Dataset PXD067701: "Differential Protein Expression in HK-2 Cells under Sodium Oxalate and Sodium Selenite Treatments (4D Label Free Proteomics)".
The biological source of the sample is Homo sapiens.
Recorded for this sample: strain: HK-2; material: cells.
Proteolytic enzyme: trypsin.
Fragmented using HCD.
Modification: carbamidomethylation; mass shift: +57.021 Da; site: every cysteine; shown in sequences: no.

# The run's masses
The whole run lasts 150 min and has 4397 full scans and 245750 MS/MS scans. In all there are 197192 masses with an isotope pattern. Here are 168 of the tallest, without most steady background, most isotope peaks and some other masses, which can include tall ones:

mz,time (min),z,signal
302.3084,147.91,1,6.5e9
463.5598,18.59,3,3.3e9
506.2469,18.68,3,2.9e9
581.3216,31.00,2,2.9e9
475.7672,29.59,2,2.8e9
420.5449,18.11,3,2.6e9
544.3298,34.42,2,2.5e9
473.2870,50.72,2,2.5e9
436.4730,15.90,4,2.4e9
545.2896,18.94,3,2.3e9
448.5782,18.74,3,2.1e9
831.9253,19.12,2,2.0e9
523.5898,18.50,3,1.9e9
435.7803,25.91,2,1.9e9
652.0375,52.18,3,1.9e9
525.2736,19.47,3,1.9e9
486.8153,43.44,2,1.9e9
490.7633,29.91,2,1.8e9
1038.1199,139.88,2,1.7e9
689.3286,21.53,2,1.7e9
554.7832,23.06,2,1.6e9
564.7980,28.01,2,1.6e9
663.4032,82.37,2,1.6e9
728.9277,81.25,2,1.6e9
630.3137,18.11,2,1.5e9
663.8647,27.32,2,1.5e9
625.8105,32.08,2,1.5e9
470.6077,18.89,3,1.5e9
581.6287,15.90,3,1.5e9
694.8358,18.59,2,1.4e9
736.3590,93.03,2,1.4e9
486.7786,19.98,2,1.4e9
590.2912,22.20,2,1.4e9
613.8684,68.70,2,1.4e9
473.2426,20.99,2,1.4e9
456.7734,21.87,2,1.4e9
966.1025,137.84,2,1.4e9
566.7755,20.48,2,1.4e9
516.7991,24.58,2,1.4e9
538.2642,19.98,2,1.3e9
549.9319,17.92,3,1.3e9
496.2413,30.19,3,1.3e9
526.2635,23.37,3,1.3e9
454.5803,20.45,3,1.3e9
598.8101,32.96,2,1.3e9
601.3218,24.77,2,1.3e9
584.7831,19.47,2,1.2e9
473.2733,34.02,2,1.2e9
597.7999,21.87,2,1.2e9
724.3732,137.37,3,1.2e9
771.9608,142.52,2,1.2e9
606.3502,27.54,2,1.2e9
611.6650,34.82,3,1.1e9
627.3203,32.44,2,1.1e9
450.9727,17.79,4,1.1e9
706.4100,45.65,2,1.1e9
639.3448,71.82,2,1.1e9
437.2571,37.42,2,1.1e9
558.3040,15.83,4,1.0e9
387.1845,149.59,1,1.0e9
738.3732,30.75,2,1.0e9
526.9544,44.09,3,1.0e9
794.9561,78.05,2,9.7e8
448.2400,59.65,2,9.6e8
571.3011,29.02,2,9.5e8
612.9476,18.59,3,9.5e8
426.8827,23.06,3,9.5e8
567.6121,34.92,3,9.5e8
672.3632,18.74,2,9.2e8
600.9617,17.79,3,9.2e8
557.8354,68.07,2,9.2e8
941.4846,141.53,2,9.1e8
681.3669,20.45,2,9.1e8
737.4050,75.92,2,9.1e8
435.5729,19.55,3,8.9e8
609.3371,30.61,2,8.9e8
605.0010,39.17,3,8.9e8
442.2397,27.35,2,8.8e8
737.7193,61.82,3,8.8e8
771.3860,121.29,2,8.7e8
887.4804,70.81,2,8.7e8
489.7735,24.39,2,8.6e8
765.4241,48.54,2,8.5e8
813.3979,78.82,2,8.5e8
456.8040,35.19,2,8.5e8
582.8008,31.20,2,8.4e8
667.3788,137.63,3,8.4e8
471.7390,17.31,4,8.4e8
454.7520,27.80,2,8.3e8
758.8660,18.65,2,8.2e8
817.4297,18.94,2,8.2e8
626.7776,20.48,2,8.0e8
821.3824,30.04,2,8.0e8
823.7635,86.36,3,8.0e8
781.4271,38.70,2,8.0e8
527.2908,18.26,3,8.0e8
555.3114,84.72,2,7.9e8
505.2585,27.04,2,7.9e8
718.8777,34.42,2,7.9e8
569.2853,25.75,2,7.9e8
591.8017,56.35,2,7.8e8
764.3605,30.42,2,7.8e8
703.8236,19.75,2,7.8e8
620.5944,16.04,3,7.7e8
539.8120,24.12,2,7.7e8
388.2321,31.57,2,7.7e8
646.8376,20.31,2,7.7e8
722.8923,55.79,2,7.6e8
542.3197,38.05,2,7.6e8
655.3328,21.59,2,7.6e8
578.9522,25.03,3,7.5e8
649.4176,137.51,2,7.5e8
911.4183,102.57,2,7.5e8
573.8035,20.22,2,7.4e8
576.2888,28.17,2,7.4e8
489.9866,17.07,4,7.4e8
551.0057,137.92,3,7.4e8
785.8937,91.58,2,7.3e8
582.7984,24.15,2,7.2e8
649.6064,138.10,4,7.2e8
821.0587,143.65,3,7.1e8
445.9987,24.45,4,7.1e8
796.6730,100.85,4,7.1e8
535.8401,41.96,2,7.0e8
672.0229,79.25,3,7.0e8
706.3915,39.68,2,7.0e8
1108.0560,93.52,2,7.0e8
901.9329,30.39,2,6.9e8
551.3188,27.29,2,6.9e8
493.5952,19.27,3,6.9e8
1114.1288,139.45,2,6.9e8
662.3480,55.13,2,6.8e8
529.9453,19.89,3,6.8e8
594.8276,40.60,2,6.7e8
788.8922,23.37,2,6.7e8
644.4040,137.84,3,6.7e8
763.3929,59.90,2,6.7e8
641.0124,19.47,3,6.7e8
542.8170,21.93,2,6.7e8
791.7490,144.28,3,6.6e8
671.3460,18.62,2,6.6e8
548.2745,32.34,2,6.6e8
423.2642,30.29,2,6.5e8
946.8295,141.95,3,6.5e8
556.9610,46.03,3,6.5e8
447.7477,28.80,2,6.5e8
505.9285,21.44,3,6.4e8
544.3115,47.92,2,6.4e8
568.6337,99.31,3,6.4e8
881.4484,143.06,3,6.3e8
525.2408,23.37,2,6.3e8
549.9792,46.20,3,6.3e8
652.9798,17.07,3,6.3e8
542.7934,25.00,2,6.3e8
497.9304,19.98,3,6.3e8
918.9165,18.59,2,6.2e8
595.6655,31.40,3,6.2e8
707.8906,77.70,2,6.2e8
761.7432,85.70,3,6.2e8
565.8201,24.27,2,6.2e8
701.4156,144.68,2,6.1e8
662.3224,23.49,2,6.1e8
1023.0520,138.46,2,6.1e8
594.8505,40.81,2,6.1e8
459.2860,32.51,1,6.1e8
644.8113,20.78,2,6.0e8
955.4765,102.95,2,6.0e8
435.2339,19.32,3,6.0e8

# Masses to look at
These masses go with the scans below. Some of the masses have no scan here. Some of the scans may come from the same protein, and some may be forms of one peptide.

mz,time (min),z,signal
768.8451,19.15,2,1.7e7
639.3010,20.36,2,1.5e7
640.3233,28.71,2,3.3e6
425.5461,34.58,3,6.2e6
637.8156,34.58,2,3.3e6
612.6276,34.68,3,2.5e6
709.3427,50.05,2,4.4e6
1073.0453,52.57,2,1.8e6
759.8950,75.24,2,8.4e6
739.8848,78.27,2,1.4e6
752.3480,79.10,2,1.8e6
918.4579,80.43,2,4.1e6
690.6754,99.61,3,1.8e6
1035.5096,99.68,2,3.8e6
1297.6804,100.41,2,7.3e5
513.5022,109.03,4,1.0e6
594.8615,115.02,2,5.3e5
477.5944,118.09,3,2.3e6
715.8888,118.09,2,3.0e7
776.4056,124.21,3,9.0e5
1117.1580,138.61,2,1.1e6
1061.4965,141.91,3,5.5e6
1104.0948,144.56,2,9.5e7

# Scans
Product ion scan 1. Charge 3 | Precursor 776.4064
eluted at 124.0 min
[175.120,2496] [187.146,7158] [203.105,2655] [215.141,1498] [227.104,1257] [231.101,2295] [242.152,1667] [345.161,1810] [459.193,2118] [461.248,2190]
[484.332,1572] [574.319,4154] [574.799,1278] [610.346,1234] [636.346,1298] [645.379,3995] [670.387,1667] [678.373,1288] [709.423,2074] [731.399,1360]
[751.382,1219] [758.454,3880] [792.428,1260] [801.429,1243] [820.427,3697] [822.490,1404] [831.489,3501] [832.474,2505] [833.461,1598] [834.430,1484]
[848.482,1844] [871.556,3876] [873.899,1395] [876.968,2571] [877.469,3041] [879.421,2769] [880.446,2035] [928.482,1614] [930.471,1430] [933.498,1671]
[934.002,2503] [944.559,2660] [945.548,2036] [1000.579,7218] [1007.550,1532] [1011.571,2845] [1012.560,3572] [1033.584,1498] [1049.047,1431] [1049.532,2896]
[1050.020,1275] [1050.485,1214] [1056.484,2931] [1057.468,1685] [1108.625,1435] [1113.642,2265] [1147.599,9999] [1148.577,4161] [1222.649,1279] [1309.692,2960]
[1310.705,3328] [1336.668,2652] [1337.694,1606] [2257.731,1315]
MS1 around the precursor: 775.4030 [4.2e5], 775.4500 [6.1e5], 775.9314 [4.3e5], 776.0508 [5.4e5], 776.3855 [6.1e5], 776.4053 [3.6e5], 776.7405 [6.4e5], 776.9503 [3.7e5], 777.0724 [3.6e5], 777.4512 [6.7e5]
Best candidate: TECALLGFVTDLKQDYQAVR (good)
Source protein: Plasma membrane calcium-transporting ATPase 4 (ATP2B4, P23634)
Explained peaks: [(175.120, "y1"), (203.105, "a2"), (231.101, "b2"), (636.346, "y5"), (751.382, "y6"), (820.427, "y14^2+"), (876.968, "y15^2+"), (877.469, "y15^2+ M+1"), (879.421, "y7"), (933.498, "y16^2+"), (934.002, "y16^2+ M+1"), (1049.047, "y18^2+"), (1336.668, "y11")]

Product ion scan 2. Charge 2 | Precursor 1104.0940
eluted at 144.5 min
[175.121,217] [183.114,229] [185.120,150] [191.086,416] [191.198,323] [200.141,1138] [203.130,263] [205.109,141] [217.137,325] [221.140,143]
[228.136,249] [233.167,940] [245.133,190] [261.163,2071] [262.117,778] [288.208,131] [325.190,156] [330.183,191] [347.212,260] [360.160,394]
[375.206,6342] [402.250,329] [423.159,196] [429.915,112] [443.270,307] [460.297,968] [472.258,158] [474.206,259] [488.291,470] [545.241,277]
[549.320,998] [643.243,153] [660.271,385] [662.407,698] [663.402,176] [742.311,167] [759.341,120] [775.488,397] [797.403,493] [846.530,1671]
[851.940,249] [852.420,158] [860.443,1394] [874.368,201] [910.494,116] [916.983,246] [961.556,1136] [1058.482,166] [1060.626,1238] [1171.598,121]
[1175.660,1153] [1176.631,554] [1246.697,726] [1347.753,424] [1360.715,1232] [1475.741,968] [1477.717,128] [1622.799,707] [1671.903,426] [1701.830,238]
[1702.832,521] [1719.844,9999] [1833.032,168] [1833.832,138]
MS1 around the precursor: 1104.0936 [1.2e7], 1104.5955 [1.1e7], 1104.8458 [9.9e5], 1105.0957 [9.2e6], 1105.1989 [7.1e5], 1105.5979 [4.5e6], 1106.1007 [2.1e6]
Best candidate: SGYDIPLNPLNLIPFYAGSR (tentative)
Source protein: Methylsterol monooxygenase 1 (MSMO1, Q15800), if the peptide is right
Explained peaks: [(175.121, "y1"), (423.159, "b4"), (797.403, "y7"), (910.494, "y8"), (1347.753, "y12"), (1671.903, "y15")]

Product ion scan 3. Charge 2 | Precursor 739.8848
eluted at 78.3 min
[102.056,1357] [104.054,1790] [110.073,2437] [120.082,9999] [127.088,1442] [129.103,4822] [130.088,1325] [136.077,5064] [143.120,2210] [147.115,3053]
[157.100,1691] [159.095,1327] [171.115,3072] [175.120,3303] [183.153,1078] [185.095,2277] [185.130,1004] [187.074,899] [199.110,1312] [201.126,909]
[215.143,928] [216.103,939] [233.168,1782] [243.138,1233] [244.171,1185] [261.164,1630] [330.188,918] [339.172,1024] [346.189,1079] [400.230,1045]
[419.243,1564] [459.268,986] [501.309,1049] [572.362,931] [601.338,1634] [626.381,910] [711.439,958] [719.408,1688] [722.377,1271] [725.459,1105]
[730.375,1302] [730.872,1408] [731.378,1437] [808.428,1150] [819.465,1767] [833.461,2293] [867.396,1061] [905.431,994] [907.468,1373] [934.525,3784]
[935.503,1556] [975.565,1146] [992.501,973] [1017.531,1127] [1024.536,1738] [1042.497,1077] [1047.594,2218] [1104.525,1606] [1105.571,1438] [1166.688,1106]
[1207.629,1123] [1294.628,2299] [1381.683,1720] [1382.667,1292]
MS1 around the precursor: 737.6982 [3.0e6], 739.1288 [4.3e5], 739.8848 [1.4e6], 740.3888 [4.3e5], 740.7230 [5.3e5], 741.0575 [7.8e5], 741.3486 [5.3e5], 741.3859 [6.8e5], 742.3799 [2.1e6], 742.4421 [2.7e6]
Best candidate: PSSCLTNFLLNGR (firm)
Source protein: Integrator complex subunit 13 (INTS13, Q9NVM9)
Explained peaks: [(120.082, "Imm-F"), (157.100, "a2"), (175.120, "y1"), (185.095, "b2"), (346.189, "y3"), (459.268, "y4"), (572.362, "y5"), (719.408, "y6"), (730.872, "precursor-H2O^2+"), (731.378, "precursor-H2O^2+ M+1"), (833.461, "y7"), (934.525, "y8"), (1047.594, "y9"), (1207.629, "y10"), (1381.683, "y12")]

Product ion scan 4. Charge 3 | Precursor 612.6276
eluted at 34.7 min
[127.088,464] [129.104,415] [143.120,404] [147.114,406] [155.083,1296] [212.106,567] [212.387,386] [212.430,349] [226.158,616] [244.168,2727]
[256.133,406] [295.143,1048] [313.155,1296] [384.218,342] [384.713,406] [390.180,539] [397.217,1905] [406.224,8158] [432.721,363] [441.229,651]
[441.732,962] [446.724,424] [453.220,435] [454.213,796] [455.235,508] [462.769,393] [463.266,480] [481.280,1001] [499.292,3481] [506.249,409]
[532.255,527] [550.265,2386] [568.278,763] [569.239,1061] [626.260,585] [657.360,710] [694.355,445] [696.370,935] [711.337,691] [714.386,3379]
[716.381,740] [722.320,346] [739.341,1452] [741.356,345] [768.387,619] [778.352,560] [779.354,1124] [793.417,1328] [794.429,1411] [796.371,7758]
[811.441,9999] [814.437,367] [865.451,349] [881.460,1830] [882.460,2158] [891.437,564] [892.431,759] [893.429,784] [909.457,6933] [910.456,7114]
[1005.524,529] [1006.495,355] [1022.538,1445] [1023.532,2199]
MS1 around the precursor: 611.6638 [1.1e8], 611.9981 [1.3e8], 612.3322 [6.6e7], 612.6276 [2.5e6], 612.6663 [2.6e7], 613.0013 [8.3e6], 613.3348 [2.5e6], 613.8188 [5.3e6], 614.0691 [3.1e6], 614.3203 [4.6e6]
Best candidate: unassigned

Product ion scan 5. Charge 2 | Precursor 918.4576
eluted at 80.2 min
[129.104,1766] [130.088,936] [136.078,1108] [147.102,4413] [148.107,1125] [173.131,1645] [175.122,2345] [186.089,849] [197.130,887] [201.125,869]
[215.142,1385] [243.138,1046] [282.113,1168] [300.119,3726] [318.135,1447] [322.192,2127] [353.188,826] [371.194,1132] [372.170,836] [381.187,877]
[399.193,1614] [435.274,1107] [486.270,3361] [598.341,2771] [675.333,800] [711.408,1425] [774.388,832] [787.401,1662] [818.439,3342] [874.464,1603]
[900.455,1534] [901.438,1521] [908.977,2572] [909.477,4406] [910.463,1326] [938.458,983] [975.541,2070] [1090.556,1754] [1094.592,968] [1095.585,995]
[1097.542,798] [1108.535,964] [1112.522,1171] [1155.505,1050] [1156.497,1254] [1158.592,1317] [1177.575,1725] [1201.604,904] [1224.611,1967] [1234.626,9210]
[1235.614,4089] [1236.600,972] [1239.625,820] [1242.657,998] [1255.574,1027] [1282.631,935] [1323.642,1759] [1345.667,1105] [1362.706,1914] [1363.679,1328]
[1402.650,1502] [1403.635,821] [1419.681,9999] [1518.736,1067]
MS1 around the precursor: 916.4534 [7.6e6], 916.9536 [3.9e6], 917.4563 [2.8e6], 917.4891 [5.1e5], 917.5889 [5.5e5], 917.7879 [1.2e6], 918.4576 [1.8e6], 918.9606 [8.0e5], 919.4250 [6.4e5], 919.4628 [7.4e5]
Best candidate: ESTVGQGSDTYIYIFR (firm)
Source protein: Cation-dependent mannose-6-phosphate receptor (M6PR, P20645)
Explained peaks: [(136.078, "Imm-Y"), (175.122, "y1"), (300.119, "b3-H2O"), (318.135, "b3"), (322.192, "y2"), (399.193, "b4-H2O"), (435.274, "y3"), (598.341, "y4"), (711.408, "y5"), (975.541, "y7"), (1090.556, "y8"), (1177.575, "y9"), (1234.626, "y10"), (1345.667, "y11-NH3"), (1362.706, "y11"), (1402.650, "y12-NH3"), (1419.681, "y12"), (1518.736, "y13")]

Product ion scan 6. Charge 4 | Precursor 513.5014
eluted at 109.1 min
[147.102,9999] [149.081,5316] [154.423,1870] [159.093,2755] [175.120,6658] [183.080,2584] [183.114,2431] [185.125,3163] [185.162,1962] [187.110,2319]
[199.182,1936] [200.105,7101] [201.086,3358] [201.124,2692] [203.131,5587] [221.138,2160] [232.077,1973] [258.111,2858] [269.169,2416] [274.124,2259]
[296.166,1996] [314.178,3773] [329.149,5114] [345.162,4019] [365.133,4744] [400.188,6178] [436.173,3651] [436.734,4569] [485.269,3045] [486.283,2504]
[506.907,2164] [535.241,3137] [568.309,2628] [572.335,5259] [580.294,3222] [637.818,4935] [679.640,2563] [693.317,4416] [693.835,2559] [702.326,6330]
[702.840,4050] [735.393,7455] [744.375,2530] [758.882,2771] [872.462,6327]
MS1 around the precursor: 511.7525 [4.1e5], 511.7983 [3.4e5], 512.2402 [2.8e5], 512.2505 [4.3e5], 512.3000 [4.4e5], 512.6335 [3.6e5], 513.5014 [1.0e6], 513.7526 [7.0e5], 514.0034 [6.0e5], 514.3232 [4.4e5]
Best candidate: FGCAVIEDTWHYFLHR (firm)
Source protein: Methylsterol monooxygenase 1 (MSMO1, Q15800)
Explained peaks: [(159.093, "Imm-W"), (175.120, "y1"), (365.133, "b3"), (436.173, "b4"), (436.734, "y6^2+"), (535.241, "b5"), (572.335, "y4"), (580.294, "y8^2+"), (637.818, "y9^2+"), (693.317, "y10-H2O^2+"), (693.835, "y10-NH3^2+"), (702.326, "y10^2+"), (735.393, "y5"), (758.882, "y11^2+"), (872.462, "y6")]

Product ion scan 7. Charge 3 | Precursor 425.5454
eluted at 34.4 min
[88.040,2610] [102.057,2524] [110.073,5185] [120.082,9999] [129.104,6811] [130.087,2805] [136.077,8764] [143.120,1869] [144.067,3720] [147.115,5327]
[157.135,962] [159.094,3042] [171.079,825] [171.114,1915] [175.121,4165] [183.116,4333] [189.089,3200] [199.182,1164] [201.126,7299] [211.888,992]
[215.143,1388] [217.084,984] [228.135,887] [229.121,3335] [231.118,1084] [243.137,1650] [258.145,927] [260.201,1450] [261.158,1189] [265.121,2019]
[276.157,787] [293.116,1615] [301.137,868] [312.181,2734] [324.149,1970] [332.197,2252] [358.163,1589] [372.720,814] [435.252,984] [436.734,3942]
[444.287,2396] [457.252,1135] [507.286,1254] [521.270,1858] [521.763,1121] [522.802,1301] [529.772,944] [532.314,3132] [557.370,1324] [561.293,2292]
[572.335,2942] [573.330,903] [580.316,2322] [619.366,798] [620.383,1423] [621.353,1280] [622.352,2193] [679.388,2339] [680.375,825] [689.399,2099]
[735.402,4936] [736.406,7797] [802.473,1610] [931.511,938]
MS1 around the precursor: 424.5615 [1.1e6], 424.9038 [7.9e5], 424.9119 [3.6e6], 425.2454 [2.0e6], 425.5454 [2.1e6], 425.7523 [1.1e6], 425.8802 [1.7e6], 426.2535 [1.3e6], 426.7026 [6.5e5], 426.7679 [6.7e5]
Against scan 6, the neutral mass is about 776.36 Da lighter. Recurring here: that scan's y1, y4, y5 and y6^2+.
Best candidate: DTWHYFLHR (firm)
Source protein: Methylsterol monooxygenase 1 (MSMO1, Q15800)
Explained peaks: [(88.040, "a1"), (110.073, "Imm-H"), (120.082, "Imm-F"), (136.077, "Imm-Y"), (159.094, "Imm-W"), (175.121, "y1"), (189.089, "a2"), (217.084, "b2"), (312.181, "y2"), (436.734, "y6^2+"), (529.772, "y7^2+"), (572.335, "y4"), (735.402, "y5")]

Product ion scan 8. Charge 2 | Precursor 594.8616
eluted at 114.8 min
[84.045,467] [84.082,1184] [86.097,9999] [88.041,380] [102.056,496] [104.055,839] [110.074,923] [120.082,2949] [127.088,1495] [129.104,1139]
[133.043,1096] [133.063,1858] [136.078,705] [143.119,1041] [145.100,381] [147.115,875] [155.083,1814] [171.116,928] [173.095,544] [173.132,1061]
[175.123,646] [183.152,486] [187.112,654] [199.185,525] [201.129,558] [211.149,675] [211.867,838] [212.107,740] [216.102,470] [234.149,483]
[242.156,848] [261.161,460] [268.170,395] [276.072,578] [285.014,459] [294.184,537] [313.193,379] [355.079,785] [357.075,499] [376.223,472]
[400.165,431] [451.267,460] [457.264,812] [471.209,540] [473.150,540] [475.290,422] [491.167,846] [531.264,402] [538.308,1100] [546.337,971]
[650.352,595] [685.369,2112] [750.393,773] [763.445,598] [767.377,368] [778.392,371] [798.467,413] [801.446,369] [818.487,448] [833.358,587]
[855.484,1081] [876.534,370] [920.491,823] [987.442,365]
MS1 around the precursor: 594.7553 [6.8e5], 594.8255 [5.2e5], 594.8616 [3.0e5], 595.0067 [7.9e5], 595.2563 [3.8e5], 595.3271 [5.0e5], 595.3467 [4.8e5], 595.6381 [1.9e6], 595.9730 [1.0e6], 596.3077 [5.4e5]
Best candidate: GLAALIIQDFK (fair)
Source protein: Probable arginine--tRNA ligase, mitochondrial (RARS2, Q5T160), if the peptide is right
Explained peaks: [(84.045, "Imm-Q-NH3"), (84.082, "Imm-K-NH3"), (86.097, "Imm-L/I"), (88.041, "Imm-D"), (120.082, "Imm-F"), (129.104, "y1-H2O"), (143.119, "a2"), (147.115, "y1"), (171.116, "b2"), (242.156, "b3"), (294.184, "y2"), (313.193, "b4"), (763.445, "y6"), (876.534, "y7")]

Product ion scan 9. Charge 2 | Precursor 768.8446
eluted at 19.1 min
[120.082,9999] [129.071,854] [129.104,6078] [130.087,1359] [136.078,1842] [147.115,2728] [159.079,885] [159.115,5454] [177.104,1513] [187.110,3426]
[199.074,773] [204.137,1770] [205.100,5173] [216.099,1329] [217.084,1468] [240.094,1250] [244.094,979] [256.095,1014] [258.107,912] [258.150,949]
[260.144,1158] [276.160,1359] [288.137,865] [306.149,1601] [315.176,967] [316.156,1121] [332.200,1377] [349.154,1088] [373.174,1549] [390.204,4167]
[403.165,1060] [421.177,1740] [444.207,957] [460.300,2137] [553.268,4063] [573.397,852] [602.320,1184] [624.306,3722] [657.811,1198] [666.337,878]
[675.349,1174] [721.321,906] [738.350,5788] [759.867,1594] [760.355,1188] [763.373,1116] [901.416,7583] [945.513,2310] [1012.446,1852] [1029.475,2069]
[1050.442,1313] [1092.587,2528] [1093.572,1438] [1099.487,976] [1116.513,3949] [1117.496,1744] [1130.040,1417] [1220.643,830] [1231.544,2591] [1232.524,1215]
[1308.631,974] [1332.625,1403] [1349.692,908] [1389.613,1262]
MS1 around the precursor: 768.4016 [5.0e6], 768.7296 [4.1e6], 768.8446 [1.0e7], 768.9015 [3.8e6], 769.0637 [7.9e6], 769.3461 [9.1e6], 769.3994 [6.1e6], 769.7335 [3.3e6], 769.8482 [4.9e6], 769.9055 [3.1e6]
Best candidate: FGTDSQYNAYNEK (firm)
Source protein: Methylsterol monooxygenase 1 (MSMO1, Q15800)
Explained peaks: [(120.082, "Imm-F"), (129.104, "y1-H2O"), (130.087, "y1-NH3"), (136.078, "Imm-Y"), (147.115, "y1"), (159.079, "int(GT)"), (177.104, "a2"), (199.074, "int(TD-H2O)"), (205.100, "b2"), (216.099, "int(SQ)"), (217.084, "int(TD)"), (244.094, "int(NE)"), (258.150, "y2-H2O"), (276.160, "y2"), (288.137, "b3-H2O"), (306.149, "b3"), (349.154, "int(YNA)"), (373.174, "y3-NH3"), (390.204, "y3"), (403.165, "b4-H2O"), (421.177, "b4"), (553.268, "y4"), (624.306, "y5"), (721.321, "y6-NH3"), (738.350, "y6"), (901.416, "y7"), (1012.446, "y8-NH3"), (1029.475, "y8"), (1099.487, "y9-NH3"), (1116.513, "y9"), (1231.544, "y10"), (1389.613, "y12")]

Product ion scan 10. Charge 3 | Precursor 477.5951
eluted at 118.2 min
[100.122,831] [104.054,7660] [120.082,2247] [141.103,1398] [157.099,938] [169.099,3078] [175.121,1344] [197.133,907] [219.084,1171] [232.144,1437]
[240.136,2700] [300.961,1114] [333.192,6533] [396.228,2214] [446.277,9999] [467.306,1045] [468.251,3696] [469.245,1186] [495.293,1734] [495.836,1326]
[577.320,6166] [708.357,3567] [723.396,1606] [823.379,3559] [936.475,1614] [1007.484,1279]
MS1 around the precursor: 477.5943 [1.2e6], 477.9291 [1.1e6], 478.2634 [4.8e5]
Best candidate: VGVPAALDMMLTGR (firm)
Source protein: Trifunctional enzyme subunit alpha, mitochondrial (HADHA, P40939)
Explained peaks: [(104.054, "Imm-M"), (141.103, "int(PA-CO)"), (157.099, "b2"), (169.099, "int(PA)"), (175.121, "y1"), (232.144, "y2"), (240.136, "int(PAA)"), (333.192, "y3"), (446.277, "y4"), (468.251, "int(PAALD)"), (495.293, "b6"), (577.320, "y5"), (708.357, "y6"), (723.396, "b8"), (823.379, "y7"), (936.475, "y8")]

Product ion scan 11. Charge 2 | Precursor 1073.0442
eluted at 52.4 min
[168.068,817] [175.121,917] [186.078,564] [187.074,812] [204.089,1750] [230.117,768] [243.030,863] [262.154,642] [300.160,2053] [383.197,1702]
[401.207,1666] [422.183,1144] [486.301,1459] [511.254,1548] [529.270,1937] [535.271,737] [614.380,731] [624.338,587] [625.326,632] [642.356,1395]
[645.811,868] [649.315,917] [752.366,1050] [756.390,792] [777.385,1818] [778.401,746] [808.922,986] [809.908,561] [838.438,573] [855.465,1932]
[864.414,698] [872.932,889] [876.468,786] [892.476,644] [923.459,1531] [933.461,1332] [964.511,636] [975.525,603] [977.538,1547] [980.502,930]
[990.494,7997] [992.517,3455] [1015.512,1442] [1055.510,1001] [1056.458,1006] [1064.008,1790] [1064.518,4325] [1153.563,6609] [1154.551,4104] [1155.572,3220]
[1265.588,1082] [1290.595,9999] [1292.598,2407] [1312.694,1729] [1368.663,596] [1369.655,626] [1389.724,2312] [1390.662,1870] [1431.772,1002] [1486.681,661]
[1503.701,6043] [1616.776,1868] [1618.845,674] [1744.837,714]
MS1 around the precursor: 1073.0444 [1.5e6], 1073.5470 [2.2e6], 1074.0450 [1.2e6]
Best candidate: DALTQINVHYGGVQNLCSR (firm)
Source protein: Plasma membrane calcium-transporting ATPase 4 (ATP2B4, P23634)
Explained peaks: [(175.121, "y1"), (187.074, "b2"), (230.117, "int(TQ)"), (262.154, "y2"), (300.160, "b3"), (383.197, "b4-H2O"), (401.207, "b4"), (422.183, "y3"), (511.254, "b5-H2O"), (529.270, "b5"), (535.271, "y4"), (624.338, "b6-H2O"), (625.326, "b6-NH3"), (642.356, "b6"), (645.811, "y11^2+"), (649.315, "y5"), (752.366, "y13^2+"), (756.390, "b7"), (777.385, "y6"), (808.922, "y14^2+"), (838.438, "b8-NH3"), (855.465, "b8"), (864.414, "y15-NH3^2+"), (872.932, "y15^2+"), (923.459, "y16^2+"), (933.461, "y8"), (990.494, "y9"), (992.517, "b9"), (1015.512, "y18^2+"), (1064.008, "precursor-H2O^2+"), (1064.518, "precursor-NH3^2+"), (1153.563, "y10"), (1155.572, "b10"), (1290.595, "y11"), (1486.681, "y13-NH3"), (1503.701, "y13"), (1616.776, "y14"), (1744.837, "y15")]

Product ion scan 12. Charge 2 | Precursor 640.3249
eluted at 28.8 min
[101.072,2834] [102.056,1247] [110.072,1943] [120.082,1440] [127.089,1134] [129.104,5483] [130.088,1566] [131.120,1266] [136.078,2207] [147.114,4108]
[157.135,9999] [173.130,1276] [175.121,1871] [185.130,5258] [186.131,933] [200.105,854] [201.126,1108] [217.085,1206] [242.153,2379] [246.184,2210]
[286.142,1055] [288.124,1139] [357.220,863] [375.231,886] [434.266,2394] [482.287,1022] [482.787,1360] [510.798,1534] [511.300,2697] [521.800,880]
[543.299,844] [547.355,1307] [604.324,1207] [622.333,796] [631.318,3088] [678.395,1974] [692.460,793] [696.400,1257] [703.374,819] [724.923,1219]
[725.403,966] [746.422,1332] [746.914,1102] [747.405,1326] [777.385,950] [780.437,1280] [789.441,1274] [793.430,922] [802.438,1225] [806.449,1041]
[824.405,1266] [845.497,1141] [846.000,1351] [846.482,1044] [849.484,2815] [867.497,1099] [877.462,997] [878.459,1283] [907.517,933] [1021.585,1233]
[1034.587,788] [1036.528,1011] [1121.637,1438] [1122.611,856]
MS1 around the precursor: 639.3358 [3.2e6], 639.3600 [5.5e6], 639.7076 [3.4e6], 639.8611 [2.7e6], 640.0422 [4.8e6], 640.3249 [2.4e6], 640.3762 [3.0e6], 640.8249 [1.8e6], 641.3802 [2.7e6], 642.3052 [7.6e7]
Best candidate: QDETQMISSLK (firm)
Source protein: Epidermal growth factor receptor substrate 15-like 1 (EPS15L1, Q9UBC2)
Explained peaks: [(101.072, "a1"), (102.056, "Imm-E"), (129.104, "y1-H2O"), (130.088, "y1-NH3"), (147.114, "y1"), (434.266, "y4"), (547.355, "y5"), (631.318, "precursor-H2O^2+"), (678.395, "y6"), (789.441, "y7-NH3"), (806.449, "y7"), (907.517, "y8"), (1036.528, "y9")]

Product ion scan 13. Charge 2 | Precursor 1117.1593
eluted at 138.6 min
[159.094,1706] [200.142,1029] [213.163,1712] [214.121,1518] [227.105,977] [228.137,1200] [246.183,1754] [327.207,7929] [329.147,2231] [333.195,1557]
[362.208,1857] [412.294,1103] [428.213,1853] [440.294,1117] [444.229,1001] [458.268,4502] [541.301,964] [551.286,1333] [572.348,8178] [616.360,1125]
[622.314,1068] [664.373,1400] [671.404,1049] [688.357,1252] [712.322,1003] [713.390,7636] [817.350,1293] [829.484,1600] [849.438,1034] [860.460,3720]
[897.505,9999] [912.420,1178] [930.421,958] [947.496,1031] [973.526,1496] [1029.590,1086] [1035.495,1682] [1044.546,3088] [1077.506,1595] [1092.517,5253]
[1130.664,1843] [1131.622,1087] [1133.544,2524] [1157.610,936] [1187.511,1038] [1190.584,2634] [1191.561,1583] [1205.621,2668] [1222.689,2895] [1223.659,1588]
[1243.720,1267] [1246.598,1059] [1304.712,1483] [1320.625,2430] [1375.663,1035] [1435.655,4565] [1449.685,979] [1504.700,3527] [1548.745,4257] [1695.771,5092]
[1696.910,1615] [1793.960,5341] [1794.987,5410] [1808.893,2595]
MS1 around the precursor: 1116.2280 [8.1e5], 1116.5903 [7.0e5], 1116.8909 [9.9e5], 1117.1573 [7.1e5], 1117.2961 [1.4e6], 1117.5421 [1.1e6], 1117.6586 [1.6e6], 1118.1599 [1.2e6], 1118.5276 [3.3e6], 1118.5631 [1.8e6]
Best candidate: VLNLPPENLITSISAVPISQK (good)
Source protein: Probable arginine--tRNA ligase, mitochondrial (RARS2, Q5T160)
Explained peaks: [(213.163, "b2"), (327.207, "b3"), (362.208, "y3"), (412.294, "a4"), (440.294, "b4"), (458.268, "y4-NH3"), (551.286, "int(PPENL)"), (572.348, "y5"), (664.373, "int(PPENLI)"), (671.404, "y6"), (829.484, "y8"), (860.460, "b8-NH3"), (897.505, "y17^2+"), (973.526, "b9-NH3"), (1029.590, "y10"), (1130.664, "y11"), (1243.720, "y12")]

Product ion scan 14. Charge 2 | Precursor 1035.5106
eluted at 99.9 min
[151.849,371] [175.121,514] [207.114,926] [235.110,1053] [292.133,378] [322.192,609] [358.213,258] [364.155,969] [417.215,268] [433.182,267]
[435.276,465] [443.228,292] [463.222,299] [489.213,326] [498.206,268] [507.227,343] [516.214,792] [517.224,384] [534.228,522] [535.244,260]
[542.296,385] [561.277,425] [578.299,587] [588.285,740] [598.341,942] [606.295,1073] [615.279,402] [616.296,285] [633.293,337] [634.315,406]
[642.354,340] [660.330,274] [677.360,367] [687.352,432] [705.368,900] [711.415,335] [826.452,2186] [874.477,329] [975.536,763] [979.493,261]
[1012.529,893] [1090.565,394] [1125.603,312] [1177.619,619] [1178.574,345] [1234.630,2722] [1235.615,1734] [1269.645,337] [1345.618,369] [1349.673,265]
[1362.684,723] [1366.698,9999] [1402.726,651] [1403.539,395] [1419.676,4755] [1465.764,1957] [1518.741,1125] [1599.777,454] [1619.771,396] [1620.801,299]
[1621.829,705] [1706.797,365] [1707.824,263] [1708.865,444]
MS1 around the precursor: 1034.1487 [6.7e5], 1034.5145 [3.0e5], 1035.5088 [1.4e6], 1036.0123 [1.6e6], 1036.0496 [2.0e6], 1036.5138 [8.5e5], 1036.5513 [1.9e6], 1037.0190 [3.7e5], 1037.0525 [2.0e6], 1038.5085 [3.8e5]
Relative to scan 5, this peptide measures about 234.11 Da heavier. Recurring here: that scan's y4, y5, y7, y8, y10, y11, y12 and y13.
Best candidate: SFESTVGQGSDTYIYIFR (firm)
Source protein: Cation-dependent mannose-6-phosphate receptor (M6PR, P20645)
Explained peaks: [(175.121, "y1"), (207.114, "a2"), (235.110, "b2"), (322.192, "y2"), (364.155, "b3"), (433.182, "b4-H2O"), (435.276, "y3"), (534.228, "b5-H2O"), (598.341, "y4"), (633.293, "b6-H2O"), (711.415, "y5"), (874.477, "y6"), (975.536, "y7"), (1090.565, "y8"), (1177.619, "y9"), (1234.630, "y10"), (1362.684, "y11"), (1419.676, "y12"), (1518.741, "y13")]
Probably co-isolated: YGAASGVVPGSLWPSPEQLR (2+, m/z 1036.05): b3 292.133, b6 507.227, b7 606.295, b8 705.368, y7 826.452, y8 1012.529

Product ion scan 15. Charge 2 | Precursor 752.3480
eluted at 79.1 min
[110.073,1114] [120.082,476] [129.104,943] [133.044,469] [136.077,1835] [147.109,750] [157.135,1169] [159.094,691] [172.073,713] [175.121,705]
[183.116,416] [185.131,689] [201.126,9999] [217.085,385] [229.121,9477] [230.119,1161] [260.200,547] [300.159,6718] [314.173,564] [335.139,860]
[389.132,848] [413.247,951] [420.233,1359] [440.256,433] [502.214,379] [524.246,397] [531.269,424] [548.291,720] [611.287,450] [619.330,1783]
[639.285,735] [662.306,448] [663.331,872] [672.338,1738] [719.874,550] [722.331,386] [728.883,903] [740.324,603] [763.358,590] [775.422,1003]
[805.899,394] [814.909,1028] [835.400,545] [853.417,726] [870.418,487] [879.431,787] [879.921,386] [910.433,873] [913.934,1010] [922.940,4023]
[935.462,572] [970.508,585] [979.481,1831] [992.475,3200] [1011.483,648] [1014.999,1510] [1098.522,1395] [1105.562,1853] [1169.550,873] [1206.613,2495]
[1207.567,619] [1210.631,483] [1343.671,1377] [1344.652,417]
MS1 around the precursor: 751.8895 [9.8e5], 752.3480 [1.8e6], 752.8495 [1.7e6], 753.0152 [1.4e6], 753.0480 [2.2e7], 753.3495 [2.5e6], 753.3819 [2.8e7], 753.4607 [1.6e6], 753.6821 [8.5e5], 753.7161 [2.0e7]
Best candidate: GNYASTFTWWDR (good)
Source protein: Methylsterol monooxygenase 1 (MSMO1, Q15800)
Explained peaks: [(120.082, "Imm-F"), (136.077, "Imm-Y"), (159.094, "Imm-W"), (172.073, "b2"), (175.121, "y1"), (335.139, "b3"), (662.306, "y4"), (763.358, "y5"), (910.433, "y6"), (1011.483, "y7"), (1098.522, "y8"), (1169.550, "y9")]

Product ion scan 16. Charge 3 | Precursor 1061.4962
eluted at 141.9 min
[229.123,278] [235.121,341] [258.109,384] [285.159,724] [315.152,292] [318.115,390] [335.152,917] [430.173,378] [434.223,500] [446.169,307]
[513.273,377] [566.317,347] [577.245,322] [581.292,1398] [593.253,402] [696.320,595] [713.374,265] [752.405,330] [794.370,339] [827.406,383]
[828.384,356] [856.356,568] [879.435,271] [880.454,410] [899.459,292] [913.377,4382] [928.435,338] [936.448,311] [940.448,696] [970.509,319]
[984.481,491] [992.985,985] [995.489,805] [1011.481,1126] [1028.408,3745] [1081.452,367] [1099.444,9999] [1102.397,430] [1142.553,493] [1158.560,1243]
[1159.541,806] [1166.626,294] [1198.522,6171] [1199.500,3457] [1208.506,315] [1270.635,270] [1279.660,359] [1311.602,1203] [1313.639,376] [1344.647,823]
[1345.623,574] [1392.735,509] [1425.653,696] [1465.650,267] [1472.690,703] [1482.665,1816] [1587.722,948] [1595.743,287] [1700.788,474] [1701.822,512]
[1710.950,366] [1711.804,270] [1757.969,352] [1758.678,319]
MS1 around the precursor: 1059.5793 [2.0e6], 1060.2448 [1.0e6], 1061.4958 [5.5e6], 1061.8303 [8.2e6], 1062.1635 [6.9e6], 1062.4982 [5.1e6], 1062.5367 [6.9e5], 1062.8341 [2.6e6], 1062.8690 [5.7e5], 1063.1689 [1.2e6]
Best candidate: GMEQFPHLAFWQDLGNLVADGCDFVCR (firm)
Source protein: Cation-dependent mannose-6-phosphate receptor (M6PR, P20645)
Explained peaks: [(229.123, "int(DL)"), (235.121, "int(PH)"), (258.109, "int(EQ)"), (285.159, "int(LGN)"), (315.152, "int(WQ)"), (318.115, "b3"), (335.152, "y2"), (434.223, "y3"), (446.169, "b4"), (566.317, "int(PHLAF)"), (577.245, "int(FWQD)"), (581.292, "y4"), (593.253, "b5"), (696.320, "y5"), (794.370, "b13^2+"), (856.356, "y6"), (879.435, "b15^2+"), (913.377, "y7"), (936.448, "b16^2+"), (940.448, "b8"), (984.481, "b17-NH3^2+"), (992.985, "b17^2+"), (1011.481, "b9"), (1028.408, "y8"), (1081.452, "y9-H2O"), (1099.444, "y9"), (1158.560, "b10"), (1198.522, "y10"), (1311.602, "y11"), (1344.647, "b11"), (1425.653, "y12"), (1465.650, "y13-NH3"), (1472.690, "b12"), (1482.665, "y13"), (1587.722, "b13"), (1595.743, "y14"), (1700.788, "b14")]

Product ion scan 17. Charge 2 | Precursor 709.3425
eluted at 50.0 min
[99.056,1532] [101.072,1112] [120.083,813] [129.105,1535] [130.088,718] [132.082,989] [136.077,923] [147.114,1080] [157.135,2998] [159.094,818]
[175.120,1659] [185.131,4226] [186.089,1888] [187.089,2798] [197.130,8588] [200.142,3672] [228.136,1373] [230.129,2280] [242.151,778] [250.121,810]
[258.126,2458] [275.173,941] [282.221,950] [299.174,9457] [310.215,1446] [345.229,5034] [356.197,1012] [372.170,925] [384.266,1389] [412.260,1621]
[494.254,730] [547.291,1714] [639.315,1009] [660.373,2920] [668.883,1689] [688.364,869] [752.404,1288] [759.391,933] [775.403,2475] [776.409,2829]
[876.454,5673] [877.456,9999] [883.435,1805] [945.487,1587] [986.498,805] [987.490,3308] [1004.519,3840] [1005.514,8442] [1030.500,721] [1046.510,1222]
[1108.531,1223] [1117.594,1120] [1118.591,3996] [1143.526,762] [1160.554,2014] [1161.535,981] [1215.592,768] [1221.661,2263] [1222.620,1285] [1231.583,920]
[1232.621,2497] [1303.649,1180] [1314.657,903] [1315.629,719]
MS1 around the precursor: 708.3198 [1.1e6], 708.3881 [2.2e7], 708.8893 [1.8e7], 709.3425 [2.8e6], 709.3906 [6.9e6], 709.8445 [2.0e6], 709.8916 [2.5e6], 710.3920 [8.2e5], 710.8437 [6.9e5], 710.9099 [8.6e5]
Best candidate: AWNYMLNNYTK (good)
Source protein: Methylsterol monooxygenase 1 (MSMO1, Q15800)
Explained peaks: [(129.105, "y1-H2O"), (130.088, "y1-NH3"), (136.077, "Imm-Y"), (147.114, "y1"), (159.094, "Imm-W"), (230.129, "a2"), (258.126, "b2"), (372.170, "b3"), (639.315, "y5"), (752.404, "y6"), (883.435, "y7"), (1046.510, "y8"), (1143.526, "y9-NH3"), (1160.554, "y9")]

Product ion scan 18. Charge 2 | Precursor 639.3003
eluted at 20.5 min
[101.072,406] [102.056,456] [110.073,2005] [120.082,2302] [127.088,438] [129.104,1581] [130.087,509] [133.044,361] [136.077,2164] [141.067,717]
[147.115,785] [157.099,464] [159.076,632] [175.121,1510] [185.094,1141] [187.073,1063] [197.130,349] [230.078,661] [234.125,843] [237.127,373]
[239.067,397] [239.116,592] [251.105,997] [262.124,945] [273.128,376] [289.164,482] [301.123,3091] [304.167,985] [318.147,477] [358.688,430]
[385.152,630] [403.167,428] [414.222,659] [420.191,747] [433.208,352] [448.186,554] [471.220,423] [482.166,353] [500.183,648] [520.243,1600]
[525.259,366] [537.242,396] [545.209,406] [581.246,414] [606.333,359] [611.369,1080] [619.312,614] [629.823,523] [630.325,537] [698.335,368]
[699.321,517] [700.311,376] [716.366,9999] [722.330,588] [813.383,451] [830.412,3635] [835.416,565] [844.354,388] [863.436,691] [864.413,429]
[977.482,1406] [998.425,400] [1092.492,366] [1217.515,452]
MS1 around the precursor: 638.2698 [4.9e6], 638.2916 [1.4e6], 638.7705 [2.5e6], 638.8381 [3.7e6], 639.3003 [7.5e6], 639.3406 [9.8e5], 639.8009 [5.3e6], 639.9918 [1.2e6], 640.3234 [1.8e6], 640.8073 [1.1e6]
Best candidate: ADNFNPVSEER (firm)
Source protein: Cation-dependent mannose-6-phosphate receptor (M6PR, P20645)
Explained peaks: [(102.056, "Imm-E"), (120.082, "Imm-F"), (159.076, "a2"), (175.121, "y1"), (187.073, "b2"), (197.130, "int(PV)"), (230.078, "int(DN)"), (234.125, "int(NF-CO)"), (262.124, "int(NF)"), (304.167, "y2"), (358.688, "y6^2+"), (420.191, "a4"), (433.208, "y3"), (448.186, "b4"), (520.243, "y4"), (545.209, "b5-NH3"), (619.312, "y5"), (716.366, "y6"), (813.383, "y7-NH3"), (830.412, "y7"), (977.482, "y8")]

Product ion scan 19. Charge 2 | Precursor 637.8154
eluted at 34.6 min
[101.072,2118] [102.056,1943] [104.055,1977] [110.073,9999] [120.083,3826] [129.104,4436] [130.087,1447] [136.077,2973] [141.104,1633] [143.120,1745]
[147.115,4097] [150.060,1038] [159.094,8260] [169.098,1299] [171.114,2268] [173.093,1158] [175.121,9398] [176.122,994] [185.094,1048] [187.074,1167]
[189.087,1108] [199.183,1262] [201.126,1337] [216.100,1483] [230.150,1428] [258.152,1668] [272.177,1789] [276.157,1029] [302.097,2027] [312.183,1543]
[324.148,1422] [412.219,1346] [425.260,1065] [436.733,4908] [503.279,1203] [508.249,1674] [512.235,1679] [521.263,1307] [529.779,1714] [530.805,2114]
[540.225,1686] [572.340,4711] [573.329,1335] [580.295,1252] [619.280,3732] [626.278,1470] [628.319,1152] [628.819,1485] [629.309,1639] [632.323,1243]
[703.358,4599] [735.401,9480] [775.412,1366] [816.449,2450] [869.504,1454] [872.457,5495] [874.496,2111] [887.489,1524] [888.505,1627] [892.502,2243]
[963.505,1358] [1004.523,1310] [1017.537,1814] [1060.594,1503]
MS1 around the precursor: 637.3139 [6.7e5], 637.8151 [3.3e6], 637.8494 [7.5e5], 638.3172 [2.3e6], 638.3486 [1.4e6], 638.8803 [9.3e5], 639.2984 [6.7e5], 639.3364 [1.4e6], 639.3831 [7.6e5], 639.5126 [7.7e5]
The same neutral mass as scan 7, in a different charge state and at about the same time. Shared peaks include that scan's y1, y2, y4, y5, y6^2+ and y7^2+.
Best candidate: DTWHYFLHR (firm)
Source protein: Methylsterol monooxygenase 1 (MSMO1, Q15800)
Explained peaks: [(110.073, "Imm-H"), (120.083, "Imm-F"), (136.077, "Imm-Y"), (159.094, "Imm-W"), (175.121, "y1"), (189.087, "a2"), (312.183, "y2"), (324.148, "int(WH)"), (425.260, "y3"), (436.733, "y6^2+"), (521.263, "y7-NH3^2+"), (529.779, "y7^2+"), (540.225, "b4"), (572.340, "y4"), (580.295, "y8^2+"), (628.819, "precursor-H2O^2+"), (629.309, "precursor-NH3^2+"), (735.401, "y5"), (872.457, "y6")]

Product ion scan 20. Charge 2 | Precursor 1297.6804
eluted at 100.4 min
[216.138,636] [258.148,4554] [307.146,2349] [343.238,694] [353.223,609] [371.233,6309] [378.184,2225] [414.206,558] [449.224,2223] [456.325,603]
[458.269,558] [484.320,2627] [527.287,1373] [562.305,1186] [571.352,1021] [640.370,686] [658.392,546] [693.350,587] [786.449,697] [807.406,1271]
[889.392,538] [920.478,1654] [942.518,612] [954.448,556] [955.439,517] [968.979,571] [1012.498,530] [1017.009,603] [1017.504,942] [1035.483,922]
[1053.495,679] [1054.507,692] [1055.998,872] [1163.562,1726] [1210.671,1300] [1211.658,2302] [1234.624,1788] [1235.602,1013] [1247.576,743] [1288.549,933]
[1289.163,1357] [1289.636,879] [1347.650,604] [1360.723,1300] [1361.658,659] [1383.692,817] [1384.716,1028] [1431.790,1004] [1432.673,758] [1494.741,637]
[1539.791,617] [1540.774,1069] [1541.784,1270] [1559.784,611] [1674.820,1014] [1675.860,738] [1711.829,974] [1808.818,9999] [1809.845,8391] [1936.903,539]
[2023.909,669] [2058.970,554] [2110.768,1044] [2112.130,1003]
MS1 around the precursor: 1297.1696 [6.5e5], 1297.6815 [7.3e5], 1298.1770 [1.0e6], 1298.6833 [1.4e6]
Best candidate: SAVLISSKPGCFIAGADINMLAACK (firm)
Source protein: Trifunctional enzyme subunit alpha, mitochondrial (HADHA, P40939)
Explained peaks: [(216.138, "int(SK)"), (258.148, "b3"), (307.146, "y2"), (343.238, "a4"), (353.223, "b4-H2O"), (371.233, "b4"), (378.184, "y3"), (449.224, "y4"), (456.325, "a5"), (484.320, "b5"), (562.305, "y5"), (571.352, "b6"), (640.370, "b7-H2O"), (658.392, "b7"), (693.350, "y6"), (807.406, "y7"), (920.478, "y8"), (968.979, "y18^2+"), (1012.498, "y19^2+"), (1017.009, "b20^2+"), (1017.504, "y9-H2O"), (1035.483, "y9"), (1055.998, "y20^2+"), (1163.562, "y11"), (1234.624, "y12"), (1289.163, "precursor-NH3^2+"), (1347.650, "y13"), (1360.723, "b13"), (1431.790, "b14"), (1494.741, "y14"), (1541.784, "b16-H2O"), (1674.820, "b17"), (1711.829, "y16"), (1808.818, "y17")]

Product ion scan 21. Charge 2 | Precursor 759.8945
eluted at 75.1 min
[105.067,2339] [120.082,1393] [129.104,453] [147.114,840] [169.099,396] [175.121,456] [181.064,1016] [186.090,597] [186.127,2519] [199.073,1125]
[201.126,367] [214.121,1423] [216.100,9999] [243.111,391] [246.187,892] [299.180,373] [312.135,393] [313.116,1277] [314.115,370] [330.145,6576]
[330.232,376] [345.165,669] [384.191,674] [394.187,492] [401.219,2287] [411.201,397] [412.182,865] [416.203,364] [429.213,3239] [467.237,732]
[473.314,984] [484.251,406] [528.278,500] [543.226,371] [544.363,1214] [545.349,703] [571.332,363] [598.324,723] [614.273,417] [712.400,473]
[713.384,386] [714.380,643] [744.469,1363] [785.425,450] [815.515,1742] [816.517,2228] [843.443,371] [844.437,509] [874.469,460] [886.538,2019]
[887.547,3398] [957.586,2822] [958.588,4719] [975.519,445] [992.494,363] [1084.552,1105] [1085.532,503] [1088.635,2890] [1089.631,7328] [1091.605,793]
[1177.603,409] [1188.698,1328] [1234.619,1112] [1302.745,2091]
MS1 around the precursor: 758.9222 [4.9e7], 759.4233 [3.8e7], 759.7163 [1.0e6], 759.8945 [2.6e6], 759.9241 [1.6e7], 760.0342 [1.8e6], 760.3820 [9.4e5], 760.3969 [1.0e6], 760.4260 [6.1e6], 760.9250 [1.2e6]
Compared with scan 5, the neutral mass is about 317.13 Da lighter. The peaks in common include that scan's y1, y7 and y10.
Best candidate: VGQGSDTYIYIFR (fair)
Source protein: Cation-dependent mannose-6-phosphate receptor (M6PR, P20645), if the peptide is right
Explained peaks: [(120.082, "Imm-F"), (129.104, "a2"), (175.121, "y1"), (401.219, "a5"), (411.201, "b5-H2O"), (412.182, "b5-NH3"), (429.213, "b5"), (598.324, "y4"), (874.469, "y6"), (975.519, "y7"), (1177.603, "y9"), (1234.619, "y10")]

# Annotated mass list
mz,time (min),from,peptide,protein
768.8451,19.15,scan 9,FGTDSQYNAYNEK,MSMO1
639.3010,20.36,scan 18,ADNFNPVSEER,M6PR
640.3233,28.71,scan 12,QDETQMISSLK,EPS15L1
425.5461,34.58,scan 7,DTWHYFLHR,MSMO1
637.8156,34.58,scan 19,DTWHYFLHR,MSMO1
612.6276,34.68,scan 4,not assigned,-
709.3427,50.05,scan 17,AWNYMLNNYTK,MSMO1
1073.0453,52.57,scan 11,DALTQINVHYGGVQNLCSR,ATP2B4
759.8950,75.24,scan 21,VGQGSDTYIYIFR (uncertain),"M6PR, if the peptide is right"
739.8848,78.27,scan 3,PSSCLTNFLLNGR,INTS13
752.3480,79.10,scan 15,GNYASTFTWWDR,MSMO1
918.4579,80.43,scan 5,ESTVGQGSDTYIYIFR,M6PR
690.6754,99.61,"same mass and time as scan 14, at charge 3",SFESTVGQGSDTYIYIFR,M6PR
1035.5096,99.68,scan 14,SFESTVGQGSDTYIYIFR,M6PR
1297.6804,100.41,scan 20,SAVLISSKPGCFIAGADINMLAACK,HADHA
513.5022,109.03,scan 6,FGCAVIEDTWHYFLHR,MSMO1
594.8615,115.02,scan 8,GLAALIIQDFK (uncertain),"RARS2, if the peptide is right"
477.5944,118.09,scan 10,VGVPAALDMMLTGR,HADHA
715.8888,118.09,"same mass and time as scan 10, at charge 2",VGVPAALDMMLTGR,HADHA
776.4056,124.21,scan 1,TECALLGFVTDLKQDYQAVR,ATP2B4
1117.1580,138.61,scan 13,VLNLPPENLITSISAVPISQK,RARS2
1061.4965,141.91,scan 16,GMEQFPHLAFWQDLGNLVADGCDFVCR,M6PR
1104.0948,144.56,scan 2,SGYDIPLNPLNLIPFYAGSR (uncertain),"MSMO1, if the peptide is right"

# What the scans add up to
- Scans 1 and 11: 2 peptides of Plasma membrane calcium-transporting ATPase 4 (ATP2B4, P23634). These scans cover residues 39-57 and 535-554 of its 1241 residues.
- Scans 5, 14, 16 and 18: 4 peptides of Cation-dependent mannose-6-phosphate receptor (M6PR, P20645). These scans cover residues 59-76, 151-161 and 219-245 of its 277 residues. Scan 21 may belong here too.
- Scans 6, 7, 9, 15, 17 and 19: 5 peptides of Methylsterol monooxygenase 1 (MSMO1, Q15800). These scans cover residues 36-46, 143-158, 259-270 and 272-284 of its 293 residues. Scan 2 may belong here too.
- Scans 10 and 20: 2 peptides of Trifunctional enzyme subunit alpha, mitochondrial (HADHA, P40939). These scans cover residues 87-111 and 192-205 of its 763 residues.